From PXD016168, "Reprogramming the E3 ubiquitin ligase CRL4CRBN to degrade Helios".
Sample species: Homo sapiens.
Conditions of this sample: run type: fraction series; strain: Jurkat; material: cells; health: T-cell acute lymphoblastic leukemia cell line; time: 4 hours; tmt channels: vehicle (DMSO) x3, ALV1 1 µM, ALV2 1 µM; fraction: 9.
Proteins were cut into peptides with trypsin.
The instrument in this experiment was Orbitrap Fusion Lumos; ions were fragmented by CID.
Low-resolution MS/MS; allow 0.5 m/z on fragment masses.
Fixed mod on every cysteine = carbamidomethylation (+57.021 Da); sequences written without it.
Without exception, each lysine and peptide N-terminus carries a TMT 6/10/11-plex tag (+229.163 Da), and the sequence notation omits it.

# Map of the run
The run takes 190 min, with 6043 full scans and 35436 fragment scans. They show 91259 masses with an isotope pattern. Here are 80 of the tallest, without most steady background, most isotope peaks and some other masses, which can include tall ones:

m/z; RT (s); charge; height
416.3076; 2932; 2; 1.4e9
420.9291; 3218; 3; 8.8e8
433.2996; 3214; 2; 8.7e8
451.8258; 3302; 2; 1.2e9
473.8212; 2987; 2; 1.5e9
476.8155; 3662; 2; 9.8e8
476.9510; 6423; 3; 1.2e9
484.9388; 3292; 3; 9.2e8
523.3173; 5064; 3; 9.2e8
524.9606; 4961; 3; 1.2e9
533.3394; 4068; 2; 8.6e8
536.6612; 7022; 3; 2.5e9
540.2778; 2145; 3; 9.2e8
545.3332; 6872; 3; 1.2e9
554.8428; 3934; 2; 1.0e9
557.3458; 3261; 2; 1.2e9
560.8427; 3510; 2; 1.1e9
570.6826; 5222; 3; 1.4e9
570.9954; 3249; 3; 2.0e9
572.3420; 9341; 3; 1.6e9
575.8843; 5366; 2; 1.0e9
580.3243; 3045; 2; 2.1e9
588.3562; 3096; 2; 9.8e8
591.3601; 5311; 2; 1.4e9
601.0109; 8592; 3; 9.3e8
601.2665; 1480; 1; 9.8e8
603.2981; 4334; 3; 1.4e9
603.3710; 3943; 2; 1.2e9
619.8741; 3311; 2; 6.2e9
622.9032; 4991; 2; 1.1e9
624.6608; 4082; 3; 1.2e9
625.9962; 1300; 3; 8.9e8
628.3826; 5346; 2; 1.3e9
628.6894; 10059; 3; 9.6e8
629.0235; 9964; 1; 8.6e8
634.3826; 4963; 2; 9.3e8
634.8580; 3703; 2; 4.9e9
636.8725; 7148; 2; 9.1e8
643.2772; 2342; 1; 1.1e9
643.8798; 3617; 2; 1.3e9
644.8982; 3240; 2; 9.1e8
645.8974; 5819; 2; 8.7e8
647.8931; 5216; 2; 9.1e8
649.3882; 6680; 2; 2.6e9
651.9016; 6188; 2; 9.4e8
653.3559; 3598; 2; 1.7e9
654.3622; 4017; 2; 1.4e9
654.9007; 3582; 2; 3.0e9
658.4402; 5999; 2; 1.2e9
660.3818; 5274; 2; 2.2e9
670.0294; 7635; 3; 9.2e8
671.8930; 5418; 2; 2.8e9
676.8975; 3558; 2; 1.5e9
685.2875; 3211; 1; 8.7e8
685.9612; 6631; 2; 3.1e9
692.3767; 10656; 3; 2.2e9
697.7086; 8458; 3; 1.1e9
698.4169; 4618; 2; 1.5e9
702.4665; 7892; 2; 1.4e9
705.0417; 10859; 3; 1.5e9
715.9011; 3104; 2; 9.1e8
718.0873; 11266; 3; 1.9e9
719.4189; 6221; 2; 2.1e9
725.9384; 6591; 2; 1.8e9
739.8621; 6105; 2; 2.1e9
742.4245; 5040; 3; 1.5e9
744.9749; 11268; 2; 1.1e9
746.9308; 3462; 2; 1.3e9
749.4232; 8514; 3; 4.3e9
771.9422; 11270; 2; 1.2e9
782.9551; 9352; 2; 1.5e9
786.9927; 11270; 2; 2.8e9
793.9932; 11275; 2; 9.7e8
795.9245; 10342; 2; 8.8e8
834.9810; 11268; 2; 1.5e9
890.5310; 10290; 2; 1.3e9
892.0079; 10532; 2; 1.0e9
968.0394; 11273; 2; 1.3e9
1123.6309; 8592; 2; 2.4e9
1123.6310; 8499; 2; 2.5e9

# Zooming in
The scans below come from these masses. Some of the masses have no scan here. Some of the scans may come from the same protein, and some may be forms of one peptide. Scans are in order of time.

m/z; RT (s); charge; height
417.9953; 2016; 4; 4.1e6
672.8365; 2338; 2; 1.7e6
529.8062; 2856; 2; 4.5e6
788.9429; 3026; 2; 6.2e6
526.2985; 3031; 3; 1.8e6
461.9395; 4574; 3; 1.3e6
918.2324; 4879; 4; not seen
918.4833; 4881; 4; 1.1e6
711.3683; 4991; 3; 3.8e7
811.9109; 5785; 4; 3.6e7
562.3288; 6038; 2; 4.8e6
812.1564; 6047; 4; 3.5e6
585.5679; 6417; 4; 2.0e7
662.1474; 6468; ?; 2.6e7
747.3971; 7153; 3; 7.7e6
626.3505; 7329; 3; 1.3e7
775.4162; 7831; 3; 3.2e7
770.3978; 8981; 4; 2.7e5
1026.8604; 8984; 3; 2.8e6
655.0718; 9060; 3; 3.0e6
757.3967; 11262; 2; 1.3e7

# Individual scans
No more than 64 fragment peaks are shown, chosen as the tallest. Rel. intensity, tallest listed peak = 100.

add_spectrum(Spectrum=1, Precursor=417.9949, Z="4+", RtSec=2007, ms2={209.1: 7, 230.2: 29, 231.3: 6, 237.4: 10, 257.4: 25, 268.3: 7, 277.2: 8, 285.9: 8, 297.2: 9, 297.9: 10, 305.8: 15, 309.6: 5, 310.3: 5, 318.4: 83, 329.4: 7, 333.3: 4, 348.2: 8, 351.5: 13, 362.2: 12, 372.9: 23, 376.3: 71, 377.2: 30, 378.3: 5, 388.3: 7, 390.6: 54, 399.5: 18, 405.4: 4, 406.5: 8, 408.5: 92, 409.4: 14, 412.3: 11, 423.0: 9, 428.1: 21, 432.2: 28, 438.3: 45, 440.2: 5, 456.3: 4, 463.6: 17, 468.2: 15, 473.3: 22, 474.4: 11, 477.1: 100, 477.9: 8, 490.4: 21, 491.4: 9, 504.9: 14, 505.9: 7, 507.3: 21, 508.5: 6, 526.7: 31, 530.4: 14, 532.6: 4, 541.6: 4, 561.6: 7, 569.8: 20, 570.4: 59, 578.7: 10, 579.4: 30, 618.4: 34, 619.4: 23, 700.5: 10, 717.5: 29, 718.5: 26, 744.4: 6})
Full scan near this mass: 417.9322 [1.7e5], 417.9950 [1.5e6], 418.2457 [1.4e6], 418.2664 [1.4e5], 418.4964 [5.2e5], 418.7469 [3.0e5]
Assignments: y1+ (376.3), y2++ (257.4), y3+ (570.4), y4++ (329.4), y5+ (744.4), y5++ (372.9), y6++ (408.5), y7++ (477.1), y7+++ (318.4), y8++ (526.7), b2+ (490.4), b3+ (618.4), b4+ (717.5), b5++ (428.1), b6++ (463.6), b7++ (507.3), b4-NH3+ (700.5), b2+ 13C (491.4)
Rank 1: FLQVHASSGHK (prob. 0.99)

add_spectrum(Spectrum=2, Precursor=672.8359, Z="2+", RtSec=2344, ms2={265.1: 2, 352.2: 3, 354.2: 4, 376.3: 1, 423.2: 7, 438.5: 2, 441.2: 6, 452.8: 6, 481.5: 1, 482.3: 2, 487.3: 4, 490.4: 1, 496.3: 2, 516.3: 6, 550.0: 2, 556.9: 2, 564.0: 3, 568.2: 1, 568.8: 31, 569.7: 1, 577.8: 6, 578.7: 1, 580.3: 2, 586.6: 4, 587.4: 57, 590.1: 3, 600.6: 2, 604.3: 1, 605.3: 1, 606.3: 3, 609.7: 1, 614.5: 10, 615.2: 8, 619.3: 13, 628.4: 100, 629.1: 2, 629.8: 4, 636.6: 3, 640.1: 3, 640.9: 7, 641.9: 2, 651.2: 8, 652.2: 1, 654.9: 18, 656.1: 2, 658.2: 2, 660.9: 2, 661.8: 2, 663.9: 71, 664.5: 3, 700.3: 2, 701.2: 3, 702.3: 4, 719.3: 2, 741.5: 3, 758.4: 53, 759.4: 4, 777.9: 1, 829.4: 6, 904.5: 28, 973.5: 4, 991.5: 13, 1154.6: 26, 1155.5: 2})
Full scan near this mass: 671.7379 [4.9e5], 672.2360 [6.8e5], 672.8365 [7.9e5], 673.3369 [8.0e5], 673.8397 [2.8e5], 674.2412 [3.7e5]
Assignments: y3+ (354.2), y4+ (441.2), y7+ (758.4), y8+ (829.4), b3+ (516.3), b4+ (587.4), b6+ (741.5), b7+ (904.5), b8+ (991.5), b9+ (1154.6), y4-H2O+ (423.2), b8-H2O+ (973.5), precursor-H2O++ (663.9), y7+ 13C (759.4), b9+ 13C (1155.5)
Rank 1: TGQAPGYSYTA (prob. 0.99)

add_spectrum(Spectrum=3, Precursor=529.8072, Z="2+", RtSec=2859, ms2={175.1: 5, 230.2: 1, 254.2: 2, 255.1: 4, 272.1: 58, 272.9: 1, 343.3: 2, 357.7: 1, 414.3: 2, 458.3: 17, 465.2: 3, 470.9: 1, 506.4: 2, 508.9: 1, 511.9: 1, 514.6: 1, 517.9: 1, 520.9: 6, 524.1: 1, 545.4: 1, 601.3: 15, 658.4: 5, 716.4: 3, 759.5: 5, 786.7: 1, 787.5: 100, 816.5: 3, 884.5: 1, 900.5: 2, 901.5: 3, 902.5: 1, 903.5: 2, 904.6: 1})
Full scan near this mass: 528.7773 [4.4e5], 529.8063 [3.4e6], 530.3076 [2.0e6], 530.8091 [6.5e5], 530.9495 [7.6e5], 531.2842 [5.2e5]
Assignments: y1+ (175.1), y2+ (272.1), y5+ (601.3), y6+ (716.4), b2+ (458.3), b4+ (658.4), b5+ (787.5), b6+ (884.5), y2-H2O+ (254.2), y2-NH3+ (255.1), a5+ (759.5), precursor-H2O++ (520.9)
Rank 1: LDSLEPR (prob. 0.99)

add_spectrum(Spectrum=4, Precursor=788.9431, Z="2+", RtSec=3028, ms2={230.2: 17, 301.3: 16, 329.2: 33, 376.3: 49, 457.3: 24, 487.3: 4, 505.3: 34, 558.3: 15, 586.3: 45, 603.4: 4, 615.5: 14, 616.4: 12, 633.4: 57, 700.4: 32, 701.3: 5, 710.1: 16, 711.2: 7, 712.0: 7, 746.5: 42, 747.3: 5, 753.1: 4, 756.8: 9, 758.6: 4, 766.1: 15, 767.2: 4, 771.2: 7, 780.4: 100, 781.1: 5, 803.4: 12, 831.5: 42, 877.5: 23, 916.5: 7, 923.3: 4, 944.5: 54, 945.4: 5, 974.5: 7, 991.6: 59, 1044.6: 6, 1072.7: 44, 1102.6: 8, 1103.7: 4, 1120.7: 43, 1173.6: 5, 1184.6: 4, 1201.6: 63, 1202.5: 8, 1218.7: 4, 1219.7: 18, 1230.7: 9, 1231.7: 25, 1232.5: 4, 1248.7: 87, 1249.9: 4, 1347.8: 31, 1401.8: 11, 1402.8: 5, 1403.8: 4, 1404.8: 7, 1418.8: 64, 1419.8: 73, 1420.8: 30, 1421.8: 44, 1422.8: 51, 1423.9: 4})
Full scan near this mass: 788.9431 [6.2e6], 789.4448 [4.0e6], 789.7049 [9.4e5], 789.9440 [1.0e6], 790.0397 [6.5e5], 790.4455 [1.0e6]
Assignments: y1+ (376.3), y2+ (505.3), y3+ (633.4), y4+ (746.5), y5+ (877.5), y6+ (991.6), y7+ (1120.7), y8+ (1248.7), b1+ (329.2), b2+ (457.3), b3+ (586.3), b4+ (700.4), b5+ (831.5), b6+ (944.5), b7+ (1072.7), b8+ (1201.6), y6-NH3+ (974.5), y7-H2O+ (1102.6), y8-H2O+ (1230.7), y8-NH3+ (1231.7), b8-NH3+ (1184.6), a1+ (301.3), a3+ (558.3), a5+ (803.4), a6+ (916.5), a7+ (1044.6), a8+ (1173.6), precursor-H2O++ (780.4), b4+ 13C (701.3), y4+ 13C (747.3), b6+ 13C (945.4), b8+ 13C (1202.5), y8-NH3+ 13C (1232.5), y8+ 13C (1249.9)
Rank 1: VQENMIQEK (prob. 0.99)

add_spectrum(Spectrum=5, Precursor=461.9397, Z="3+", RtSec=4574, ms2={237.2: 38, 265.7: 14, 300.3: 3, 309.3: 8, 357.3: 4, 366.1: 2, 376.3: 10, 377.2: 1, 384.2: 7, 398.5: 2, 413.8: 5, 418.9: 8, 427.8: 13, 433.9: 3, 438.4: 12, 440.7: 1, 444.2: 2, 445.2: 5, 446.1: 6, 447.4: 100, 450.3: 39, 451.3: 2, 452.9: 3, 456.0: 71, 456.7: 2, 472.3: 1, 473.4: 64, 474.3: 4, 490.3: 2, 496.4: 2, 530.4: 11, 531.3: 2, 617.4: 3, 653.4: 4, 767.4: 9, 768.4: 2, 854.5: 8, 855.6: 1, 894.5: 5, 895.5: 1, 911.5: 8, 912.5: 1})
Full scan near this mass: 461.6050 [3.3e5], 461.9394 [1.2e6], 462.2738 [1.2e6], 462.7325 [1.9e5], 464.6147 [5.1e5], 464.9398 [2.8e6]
Assignments: y1+ (376.3), y2+ (473.4), y2++ (237.2), y3+ (530.4), y3++ (265.7), y4+ (617.4), y4++ (309.3), b2+ (490.3), b3+ (653.4), b4+ (767.4), b4++ (384.2), b5+ (854.5), b5++ (427.8), b6+ (911.5), y4-H2O++ (300.3), y5-H2O++ (357.3), b5-H2O++ (418.9), b6-H2O++ (447.4), precursor-H2O+++ (456.0), y1+ 13C (377.2), y2+ 13C (474.3), y3+ 13C (531.3), b4+ 13C (768.4), b5+ 13C (855.6), b6+ 13C (912.5)
Rank 1: IFYNSGPK (prob. 0.99)

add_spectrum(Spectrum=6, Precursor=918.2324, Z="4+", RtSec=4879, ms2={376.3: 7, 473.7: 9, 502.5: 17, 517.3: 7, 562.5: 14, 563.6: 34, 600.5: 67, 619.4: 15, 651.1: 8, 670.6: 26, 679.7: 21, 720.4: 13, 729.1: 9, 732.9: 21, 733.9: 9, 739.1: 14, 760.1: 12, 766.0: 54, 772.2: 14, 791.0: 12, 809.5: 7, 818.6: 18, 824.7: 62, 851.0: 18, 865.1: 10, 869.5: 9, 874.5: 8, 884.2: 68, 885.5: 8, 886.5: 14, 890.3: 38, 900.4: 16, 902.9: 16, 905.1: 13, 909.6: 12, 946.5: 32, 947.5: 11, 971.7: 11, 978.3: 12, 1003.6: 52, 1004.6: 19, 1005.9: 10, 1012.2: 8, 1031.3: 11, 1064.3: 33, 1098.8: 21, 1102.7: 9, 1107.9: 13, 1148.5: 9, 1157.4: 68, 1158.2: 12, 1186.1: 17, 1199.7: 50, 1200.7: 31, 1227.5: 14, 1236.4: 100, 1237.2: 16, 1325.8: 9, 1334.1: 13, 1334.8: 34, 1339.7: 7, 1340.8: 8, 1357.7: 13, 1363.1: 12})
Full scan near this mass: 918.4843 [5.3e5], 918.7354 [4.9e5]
Assignments: y1+ (376.3), y3+ (562.5), y4+ (619.4), y5+ (720.4), y7+ (946.5), y8+ (1003.6), y8++ (502.5), y10+ (1199.7), y10++ (600.5), y11++ (651.1), y12+ (1357.7), y13++ (729.1), y16++ (865.1), b3+ (517.3), b7++ (563.6), b15++ (971.7), b17++ (1064.3), b19++ (1157.4), b21++ (1236.4), b23++ (1334.1), b24++ (1363.1), y12-H2O+ (1339.7), y12-NH3+ (1340.8), y9+ or y21++ (1102.7), y7+ 13C (947.5), y8+ 13C (1004.6), y10+ 13C (1200.7)
Rank 1: LSSPPGKPEDSSSVDGQSVGTPVGPETGGEK (prob. 0.99)

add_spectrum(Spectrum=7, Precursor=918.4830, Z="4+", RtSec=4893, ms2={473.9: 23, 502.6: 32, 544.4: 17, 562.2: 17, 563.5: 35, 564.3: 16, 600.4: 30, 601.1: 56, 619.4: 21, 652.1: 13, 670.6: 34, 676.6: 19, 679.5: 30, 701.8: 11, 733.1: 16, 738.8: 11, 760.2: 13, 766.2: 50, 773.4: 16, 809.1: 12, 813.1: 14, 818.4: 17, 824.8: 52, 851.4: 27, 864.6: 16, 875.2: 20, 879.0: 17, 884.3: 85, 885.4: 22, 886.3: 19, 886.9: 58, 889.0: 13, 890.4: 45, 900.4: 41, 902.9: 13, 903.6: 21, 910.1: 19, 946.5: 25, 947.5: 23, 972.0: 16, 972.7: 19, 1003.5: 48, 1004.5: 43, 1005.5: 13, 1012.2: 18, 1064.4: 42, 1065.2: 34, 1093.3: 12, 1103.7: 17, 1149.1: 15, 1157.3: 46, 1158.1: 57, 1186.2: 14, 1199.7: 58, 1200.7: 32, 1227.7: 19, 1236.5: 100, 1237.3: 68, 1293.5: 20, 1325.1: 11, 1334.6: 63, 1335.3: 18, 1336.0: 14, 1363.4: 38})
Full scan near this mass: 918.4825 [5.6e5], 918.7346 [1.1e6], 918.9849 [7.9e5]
Assignments: y3+ (562.2), y4+ (619.4), y7+ (946.5), y7++ (473.9), y8+ (1003.5), y8++ (502.6), y10+ (1199.7), y10++ (600.4), y12++ (679.5), b7++ (563.5), b9++ (676.6), b13++ (864.6), b17++ (1064.4), b19++ (1157.3), b21++ (1236.5), b23++ (1334.6), y3-H2O+ (544.4), y18++ or b15++ (972.0), y10+ 13C (1200.7)
Rank 1: LSSPPGKPEDSSSVDGQSVGTPVGPETGGEK with an M+1 precursor (prob. 0.60); LSSPPGKPEDSSSVDGQ(+0.98)SVGTPVGPETGGEK (prob. 0.30)

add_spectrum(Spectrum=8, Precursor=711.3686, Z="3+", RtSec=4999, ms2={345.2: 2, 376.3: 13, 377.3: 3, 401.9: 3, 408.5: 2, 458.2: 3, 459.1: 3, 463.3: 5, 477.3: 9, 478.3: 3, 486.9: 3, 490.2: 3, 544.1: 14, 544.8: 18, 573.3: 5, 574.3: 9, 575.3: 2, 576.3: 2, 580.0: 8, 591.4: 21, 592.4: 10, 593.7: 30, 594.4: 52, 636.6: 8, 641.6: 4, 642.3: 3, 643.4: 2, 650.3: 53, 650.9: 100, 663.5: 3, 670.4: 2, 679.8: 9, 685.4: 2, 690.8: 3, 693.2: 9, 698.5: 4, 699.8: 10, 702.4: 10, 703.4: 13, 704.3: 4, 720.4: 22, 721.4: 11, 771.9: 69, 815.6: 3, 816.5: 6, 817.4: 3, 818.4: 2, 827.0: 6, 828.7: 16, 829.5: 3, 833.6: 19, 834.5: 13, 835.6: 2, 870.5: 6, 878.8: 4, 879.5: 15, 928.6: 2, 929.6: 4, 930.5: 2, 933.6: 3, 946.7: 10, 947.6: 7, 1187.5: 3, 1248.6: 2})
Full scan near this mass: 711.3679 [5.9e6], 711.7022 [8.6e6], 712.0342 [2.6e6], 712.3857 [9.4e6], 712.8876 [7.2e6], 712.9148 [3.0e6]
Assignments: y1+ (376.3), y2+ (477.3), y3+ (591.4), y4+ (720.4), y5+ (833.6), y6+ (946.7), b1+ (345.2), b3+ (642.3), b5++ (458.2), b6++ (486.9), b7++ (544.1), b8++ (593.7), b9++ (650.3), b11++ (771.9), b12++ (828.7), y3-H2O+ (573.3), y3-NH3+ (574.3), y4-H2O+ (702.4), y4-NH3+ (703.4), y5-H2O+ (815.6), y5-NH3+ (816.5), y6-H2O+ (928.6), y6-NH3+ (929.6), y1+ 13C (377.3), y2+ 13C (478.3), y3-NH3+ 13C (575.3), y3+ 13C (592.4), y4-NH3+ 13C (704.3), y4+ 13C (721.4), y5-NH3+ 13C (817.4), y6-NH3+ 13C (930.5), y6+ 13C (947.6)
Rank 1: DCHCLGDVLIENTK (prob. 0.99)

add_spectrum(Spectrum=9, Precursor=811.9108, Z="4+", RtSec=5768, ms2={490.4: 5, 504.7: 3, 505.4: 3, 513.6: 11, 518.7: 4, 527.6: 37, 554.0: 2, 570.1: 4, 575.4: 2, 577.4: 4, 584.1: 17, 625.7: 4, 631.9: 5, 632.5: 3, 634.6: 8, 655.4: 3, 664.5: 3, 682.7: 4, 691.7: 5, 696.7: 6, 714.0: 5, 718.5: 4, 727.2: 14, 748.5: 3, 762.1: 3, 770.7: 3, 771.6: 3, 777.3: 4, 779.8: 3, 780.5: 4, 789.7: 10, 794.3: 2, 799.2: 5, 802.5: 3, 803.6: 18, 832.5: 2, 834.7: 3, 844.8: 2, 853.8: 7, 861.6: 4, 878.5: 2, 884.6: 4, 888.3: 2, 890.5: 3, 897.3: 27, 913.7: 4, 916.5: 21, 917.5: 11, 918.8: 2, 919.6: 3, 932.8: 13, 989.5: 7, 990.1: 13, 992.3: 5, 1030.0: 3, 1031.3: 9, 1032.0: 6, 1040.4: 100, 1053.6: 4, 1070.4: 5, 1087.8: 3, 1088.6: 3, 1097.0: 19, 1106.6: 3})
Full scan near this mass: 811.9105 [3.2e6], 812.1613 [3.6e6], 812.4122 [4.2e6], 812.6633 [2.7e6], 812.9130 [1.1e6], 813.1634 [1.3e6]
Assignments: y3+ (490.4), y4+ (577.4), y5+ (664.5), y10+ (1106.6), y13++ (789.7), y15++ (897.3), y16++ (932.8), y18++ (1040.4), y19++ (1097.0), b3+ (655.4), b4+ (802.5), b5+ (916.5), b6+ (1053.6), b6++ (527.6), b7++ (584.1), b10++ (727.2), y18-H2O++ (1031.3), b5+ 13C (917.5)
Rank 1: VYYFNHITNASQWERPSGNSSSGGK (prob. 0.99)

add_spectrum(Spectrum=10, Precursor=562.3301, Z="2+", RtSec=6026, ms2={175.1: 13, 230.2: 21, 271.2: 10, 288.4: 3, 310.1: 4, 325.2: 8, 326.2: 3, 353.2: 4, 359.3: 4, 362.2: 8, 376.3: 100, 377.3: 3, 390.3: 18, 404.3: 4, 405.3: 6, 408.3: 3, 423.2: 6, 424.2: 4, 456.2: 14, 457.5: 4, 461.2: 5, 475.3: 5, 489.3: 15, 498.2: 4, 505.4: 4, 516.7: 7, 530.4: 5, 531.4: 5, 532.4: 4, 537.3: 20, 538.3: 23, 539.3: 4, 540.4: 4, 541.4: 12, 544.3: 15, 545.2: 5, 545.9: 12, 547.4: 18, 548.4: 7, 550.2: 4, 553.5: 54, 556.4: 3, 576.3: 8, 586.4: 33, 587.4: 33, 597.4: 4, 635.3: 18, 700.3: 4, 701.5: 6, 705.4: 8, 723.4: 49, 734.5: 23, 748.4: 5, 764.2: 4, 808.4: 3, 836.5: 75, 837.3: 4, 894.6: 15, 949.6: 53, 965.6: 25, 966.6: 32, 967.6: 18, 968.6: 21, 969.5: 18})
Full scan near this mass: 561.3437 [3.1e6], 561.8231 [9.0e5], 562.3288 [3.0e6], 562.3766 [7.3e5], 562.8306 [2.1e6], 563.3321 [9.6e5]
Assignments: y1+ (175.1), y2+ (288.4), y5+ (635.3), y6+ (734.5), b1+ (390.3), b2+ (489.3), b3+ (576.3), b4+ (723.4), b5+ (836.5), b6+ (949.6), y2-NH3+ (271.2), b4-H2O+ (705.4), a1+ (362.2), a2+ (461.2), precursor-H2O++ (553.5), b5+ 13C (837.3)
Rank 1: CVSFILR (prob. 0.99)

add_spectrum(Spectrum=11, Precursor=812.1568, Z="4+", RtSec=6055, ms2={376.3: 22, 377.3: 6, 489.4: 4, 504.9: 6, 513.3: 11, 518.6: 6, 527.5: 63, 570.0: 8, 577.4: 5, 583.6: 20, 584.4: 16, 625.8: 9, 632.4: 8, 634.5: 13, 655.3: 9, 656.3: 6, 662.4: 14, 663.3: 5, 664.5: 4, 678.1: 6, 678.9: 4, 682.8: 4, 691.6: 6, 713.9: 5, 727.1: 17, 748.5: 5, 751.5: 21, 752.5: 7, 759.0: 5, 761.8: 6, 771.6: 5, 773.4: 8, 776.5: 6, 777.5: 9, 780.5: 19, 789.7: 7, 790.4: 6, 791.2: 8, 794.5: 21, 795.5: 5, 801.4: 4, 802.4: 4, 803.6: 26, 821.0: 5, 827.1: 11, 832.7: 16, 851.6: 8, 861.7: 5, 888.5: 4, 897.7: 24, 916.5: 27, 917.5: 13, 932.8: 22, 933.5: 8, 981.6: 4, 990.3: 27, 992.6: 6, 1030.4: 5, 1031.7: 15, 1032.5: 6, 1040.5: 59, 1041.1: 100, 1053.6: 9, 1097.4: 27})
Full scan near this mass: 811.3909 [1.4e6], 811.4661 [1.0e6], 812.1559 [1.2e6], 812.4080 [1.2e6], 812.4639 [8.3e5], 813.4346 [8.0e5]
Compared with scan 9, the neutral mass is about 0.98 Da heavier. The peaks in common include scan 9's b5+, b6+, b6++, b10++, y4+, y15++, y18++ and y19++.
Assignments: y1+ (376.3), y4+ (577.4), y6+ (751.5), y11++ (632.4), y14+++ (570.0), y15++ (897.7), y17++ (990.3), y18++ (1040.5), y19++ (1097.4), y20+++ (777.5), b3+ (655.3), b4+ (802.4), b5+ (916.5), b6+ (1053.6), b6++ (527.5), b8++ (634.5), b10++ (727.1), b19+++ (832.7), y18-H2O++ (1031.7), y1+ 13C (377.3), y6+ 13C (752.5), b5+ 13C (917.5)
Rank 1: VYYFNHITNASQWERPSGN(+0.98)SSSGGK (prob. 0.70); VYYFNHITNASQ(+0.98)WERPSGNSSSGGK (prob. 0.10); VYYFNHITN(+0.98)ASQWERPSGNSSSGGK (prob. 0.10)

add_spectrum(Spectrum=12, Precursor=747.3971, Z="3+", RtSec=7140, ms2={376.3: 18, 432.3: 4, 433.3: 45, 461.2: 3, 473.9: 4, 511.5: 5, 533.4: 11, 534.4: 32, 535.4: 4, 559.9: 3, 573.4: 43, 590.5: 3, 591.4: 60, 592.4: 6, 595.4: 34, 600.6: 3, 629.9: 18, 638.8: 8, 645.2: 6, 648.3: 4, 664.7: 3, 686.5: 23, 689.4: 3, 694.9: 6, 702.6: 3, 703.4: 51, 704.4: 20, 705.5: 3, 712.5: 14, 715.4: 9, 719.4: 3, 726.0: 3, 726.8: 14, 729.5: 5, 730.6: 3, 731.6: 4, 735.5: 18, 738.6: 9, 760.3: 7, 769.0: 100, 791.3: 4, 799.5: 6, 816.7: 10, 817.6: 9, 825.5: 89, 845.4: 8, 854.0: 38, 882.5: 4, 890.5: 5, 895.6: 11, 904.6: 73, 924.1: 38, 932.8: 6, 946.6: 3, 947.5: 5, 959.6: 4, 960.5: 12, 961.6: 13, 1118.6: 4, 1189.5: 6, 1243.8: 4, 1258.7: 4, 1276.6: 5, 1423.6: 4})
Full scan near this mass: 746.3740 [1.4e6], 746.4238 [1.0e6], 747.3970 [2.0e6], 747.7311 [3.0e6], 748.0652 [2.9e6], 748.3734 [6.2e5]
Assignments: y1+ (376.3), y2+ (433.3), y3+ (534.4), y4+ (591.4), y5+ (704.4), y6+ (817.6), b4+ (648.3), b7+ (947.5), b9+ (1118.6), b9++ (559.9), b10+ (1189.5), b10++ (595.4), b11+ (1276.6), b12+ (1423.6), b12++ (712.5), b13++ (769.0), b14++ (825.5), b15++ (854.0), b16++ (904.6), y4-H2O+ (573.4), y5-H2O+ (686.5), y6-H2O+ (799.5), y7-H2O+ (946.6), b11-H2O+ (1258.7), b11-H2O++ (629.9), b12-H2O++ (703.4), b16-H2O++ (895.6), b17-H2O++ (924.1), y3+ 13C (535.4), y4+ 13C (592.4), y5+ 13C (705.5)
Rank 1: ESAMNNAGNASFILGTGK (prob. 0.99)

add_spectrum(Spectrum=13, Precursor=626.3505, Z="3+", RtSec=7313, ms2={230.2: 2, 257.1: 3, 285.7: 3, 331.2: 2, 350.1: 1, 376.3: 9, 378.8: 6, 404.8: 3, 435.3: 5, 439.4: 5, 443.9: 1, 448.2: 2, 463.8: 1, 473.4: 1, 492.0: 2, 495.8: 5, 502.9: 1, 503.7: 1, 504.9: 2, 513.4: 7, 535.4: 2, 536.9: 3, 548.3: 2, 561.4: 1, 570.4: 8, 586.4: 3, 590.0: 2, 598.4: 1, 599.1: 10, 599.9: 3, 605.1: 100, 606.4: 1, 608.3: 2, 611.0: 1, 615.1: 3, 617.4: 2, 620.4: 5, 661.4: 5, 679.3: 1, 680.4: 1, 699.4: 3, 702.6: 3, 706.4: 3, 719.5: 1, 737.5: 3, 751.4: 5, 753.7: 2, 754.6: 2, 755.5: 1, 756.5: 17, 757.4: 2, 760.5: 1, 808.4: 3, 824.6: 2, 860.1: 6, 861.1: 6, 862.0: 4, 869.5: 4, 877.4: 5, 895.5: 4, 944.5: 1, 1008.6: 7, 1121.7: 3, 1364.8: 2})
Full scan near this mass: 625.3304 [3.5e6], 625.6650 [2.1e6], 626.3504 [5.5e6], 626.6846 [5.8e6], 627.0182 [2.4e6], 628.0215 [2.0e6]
Assignments: y1+ (376.3), y2+ (513.4), y2++ (257.1), y3+ (570.4), y3++ (285.7), y4+ (699.4), y5+ (756.5), y5++ (378.8), y6+ (869.5), y6++ (435.3), b4+ (661.4), b5+ (808.4), b6+ (895.5), b6++ (448.2), b7+ (1008.6), b8+ (1121.7), b11+ (1364.8), b12++ (751.4), b6-H2O+ (877.4), b6-H2O++ (439.4), b7-H2O++ (495.8), precursor-H2O+++ (620.4), y5+ 13C (757.4)
Rank 1: GNM(+15.99)LFSLIGEGHK (prob. 0.99)

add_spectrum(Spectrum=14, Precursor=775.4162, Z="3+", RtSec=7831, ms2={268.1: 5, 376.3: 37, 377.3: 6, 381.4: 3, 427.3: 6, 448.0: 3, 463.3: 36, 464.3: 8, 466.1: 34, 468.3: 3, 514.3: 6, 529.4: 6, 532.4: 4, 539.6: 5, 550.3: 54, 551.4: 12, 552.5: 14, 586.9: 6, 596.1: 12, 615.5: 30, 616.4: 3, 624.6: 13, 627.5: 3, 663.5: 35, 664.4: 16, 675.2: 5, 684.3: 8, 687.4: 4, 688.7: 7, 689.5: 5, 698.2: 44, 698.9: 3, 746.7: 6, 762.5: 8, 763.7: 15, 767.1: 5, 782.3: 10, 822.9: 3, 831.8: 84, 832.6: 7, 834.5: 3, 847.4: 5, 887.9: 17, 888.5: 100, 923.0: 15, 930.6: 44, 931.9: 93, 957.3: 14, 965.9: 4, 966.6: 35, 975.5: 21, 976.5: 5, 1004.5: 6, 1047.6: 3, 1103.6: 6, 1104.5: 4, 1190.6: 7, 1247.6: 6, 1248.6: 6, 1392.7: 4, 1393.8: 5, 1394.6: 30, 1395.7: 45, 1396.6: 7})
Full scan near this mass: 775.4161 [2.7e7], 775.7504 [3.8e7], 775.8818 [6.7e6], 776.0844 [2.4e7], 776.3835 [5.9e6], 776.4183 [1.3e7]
Assignments: y1+ (376.3), y2+ (463.3), y3+ (550.3), y4+ (663.5), y5+ (762.5), y7+ (930.6), y7++ (466.1), b3+ (529.4), b5+ (687.4), b6+ (847.4), b7+ (975.5), b8+ (1103.6), b8++ (552.5), b9+ (1190.6), b9++ (596.1), b10+ (1247.6), b10++ (624.6), b11+ (1394.6), b11++ (698.2), b13++ (782.3), b14++ (831.8), b15++ (887.9), b16++ (931.9), y3-H2O+ (532.4), b7-H2O+ (957.3), b9-H2O++ (586.9), b10-H2O++ (615.5), y1+ 13C (377.3), y2+ 13C (464.3), y3+ 13C (551.4), y4+ 13C (664.4), b7+ 13C (976.5), b8+ 13C (1104.5), b10+ 13C (1248.6)
Rank 1: EGLSACQQSGFPAVLSSK (prob. 0.99)

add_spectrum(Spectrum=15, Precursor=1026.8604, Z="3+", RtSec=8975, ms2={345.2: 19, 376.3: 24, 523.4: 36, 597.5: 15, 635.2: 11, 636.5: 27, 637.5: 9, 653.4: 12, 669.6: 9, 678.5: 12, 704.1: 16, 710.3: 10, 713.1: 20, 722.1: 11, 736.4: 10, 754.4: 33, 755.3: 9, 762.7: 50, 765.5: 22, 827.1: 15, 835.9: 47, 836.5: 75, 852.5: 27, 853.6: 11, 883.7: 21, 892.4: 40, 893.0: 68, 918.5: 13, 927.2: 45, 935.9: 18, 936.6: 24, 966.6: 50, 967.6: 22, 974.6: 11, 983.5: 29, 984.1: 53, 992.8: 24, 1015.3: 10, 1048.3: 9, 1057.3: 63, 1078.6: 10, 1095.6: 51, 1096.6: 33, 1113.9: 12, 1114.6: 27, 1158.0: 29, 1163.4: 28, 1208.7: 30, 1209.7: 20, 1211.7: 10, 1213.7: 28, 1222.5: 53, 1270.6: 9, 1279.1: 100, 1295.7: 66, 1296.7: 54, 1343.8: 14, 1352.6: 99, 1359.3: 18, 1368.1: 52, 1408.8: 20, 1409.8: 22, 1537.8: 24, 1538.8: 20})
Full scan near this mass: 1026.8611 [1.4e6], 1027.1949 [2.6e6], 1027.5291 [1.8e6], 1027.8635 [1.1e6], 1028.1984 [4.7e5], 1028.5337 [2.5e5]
Assignments: y1+ (376.3), y2+ (523.4), y3+ (636.5), y4+ (765.5), y5+ (852.5), y6+ (966.6), y7+ (1095.6), y8+ (1208.7), y9+ (1295.7), y10+ (1408.8), y11+ (1537.8), y16++ (984.1), y20++ (1163.4), y21++ (1213.7), y24++ (1368.1), b1+ (345.2), b4+ (653.4), b5+ (754.4), b10+ (1211.7), b12++ (678.5), b13++ (722.1), b15++ (835.9), b16++ (892.4), b17++ (935.9), b18++ (992.8), b19++ (1057.3), b21++ (1158.0), b22++ (1222.5), b23++ (1279.1), b24++ (1352.6), y7-NH3+ (1078.6), b5-H2O+ (736.4), b13-H2O++ (713.1), b15-H2O++ (827.1), b16-H2O++ (883.7), b18-H2O++ (983.5), y3+ 13C (637.5), b5+ 13C (755.3), y5+ 13C (853.6), y6+ 13C (967.6), y7+ 13C (1096.6), y8+ 13C (1209.7), y9+ 13C (1296.7), y11+ 13C (1538.8)
Rank 1: N(+0.98)GNHTPSSSVGSSVEISLENSELFK (prob. 0.85); NGN(+0.98)HTPSSSVGSSVEISLENSELFK (prob. 0.10)

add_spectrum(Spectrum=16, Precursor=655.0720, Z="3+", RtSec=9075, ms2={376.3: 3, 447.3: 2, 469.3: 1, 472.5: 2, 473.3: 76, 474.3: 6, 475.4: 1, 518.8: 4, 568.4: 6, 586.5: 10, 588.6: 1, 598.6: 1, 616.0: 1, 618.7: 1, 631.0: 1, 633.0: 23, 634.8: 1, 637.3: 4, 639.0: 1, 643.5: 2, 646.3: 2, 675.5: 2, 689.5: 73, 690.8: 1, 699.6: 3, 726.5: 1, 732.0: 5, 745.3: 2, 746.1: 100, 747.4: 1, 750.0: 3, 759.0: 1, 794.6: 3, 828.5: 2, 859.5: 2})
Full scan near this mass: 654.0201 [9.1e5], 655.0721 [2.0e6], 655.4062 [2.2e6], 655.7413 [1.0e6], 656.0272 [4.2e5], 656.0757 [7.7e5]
Assignments: y1+ (376.3), y2+ (473.3), y3+ (586.5), y4+ (699.6), y5+ (828.5), b8++ (518.8), b10++ (633.0), b11++ (689.5), b12++ (746.1), b13++ (794.6), y2+ 13C (474.3)
Rank 1: SIHGDVVVVELLPK (prob. 0.99)

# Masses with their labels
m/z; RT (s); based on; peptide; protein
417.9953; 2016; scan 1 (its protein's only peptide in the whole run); FLQVHASSGHK; PELO (rests on one peptide)
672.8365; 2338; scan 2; TGQAPGYSYTA; CYCS
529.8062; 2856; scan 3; LDSLEPR; CEP250
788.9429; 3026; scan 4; VQENMIQEK; CEP250
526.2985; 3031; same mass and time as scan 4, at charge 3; VQENMIQEK; CEP250
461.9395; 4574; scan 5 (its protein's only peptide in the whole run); IFYNSGPK; TDRD3 (rests on one peptide)
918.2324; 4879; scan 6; LSSPPGKPEDSSSVDGQSVGTPVGPETGGEK; GON4L
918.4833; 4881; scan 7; LSSPPGKPEDSSSVDGQSVGTPVGPETGGEK with an M+1 precursor (uncertain); GON4L
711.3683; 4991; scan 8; DCHCLGDVLIENTK; CDCA2
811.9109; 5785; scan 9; VYYFNHITNASQWERPSGNSSSGGK; PIN1
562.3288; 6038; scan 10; CVSFILR; HEATR5B (or a close relative)
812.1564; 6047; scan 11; VYYFNHITNASQWERPSGN(+0.98)SSSGGK (site uncertain); PIN1
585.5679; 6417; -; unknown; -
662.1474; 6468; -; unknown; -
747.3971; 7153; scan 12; ESAMNNAGNASFILGTGK; CDCA2
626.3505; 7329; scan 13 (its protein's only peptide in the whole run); GNM(+15.99)LFSLIGEGHK; NHLRC2 (rests on one peptide)
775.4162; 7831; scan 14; EGLSACQQSGFPAVLSSK; CDCA2
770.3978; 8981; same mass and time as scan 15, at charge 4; N(+0.98)GNHTPSSSVGSSVEISLENSELFK (site uncertain); CDCA2
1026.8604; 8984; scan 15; N(+0.98)GNHTPSSSVGSSVEISLENSELFK (site uncertain); CDCA2
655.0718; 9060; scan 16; SIHGDVVVVELLPK; DIS3L
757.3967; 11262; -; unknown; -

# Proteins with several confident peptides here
- Scans 3 and 4: 2 peptides of Centrosome-associated protein CEP250 (CEP250, Q9BV73). These scans cover residues 2069-2077 and 2141-2147 of its 2442 residues.
- Scans 8, 12, 14 and 15: 4 peptides of Cell division cycle-associated protein 2 (CDCA2, Q69YH5). These scans cover residues 14-31, 183-200, 789-802 and 847-871 of its 1023 residues.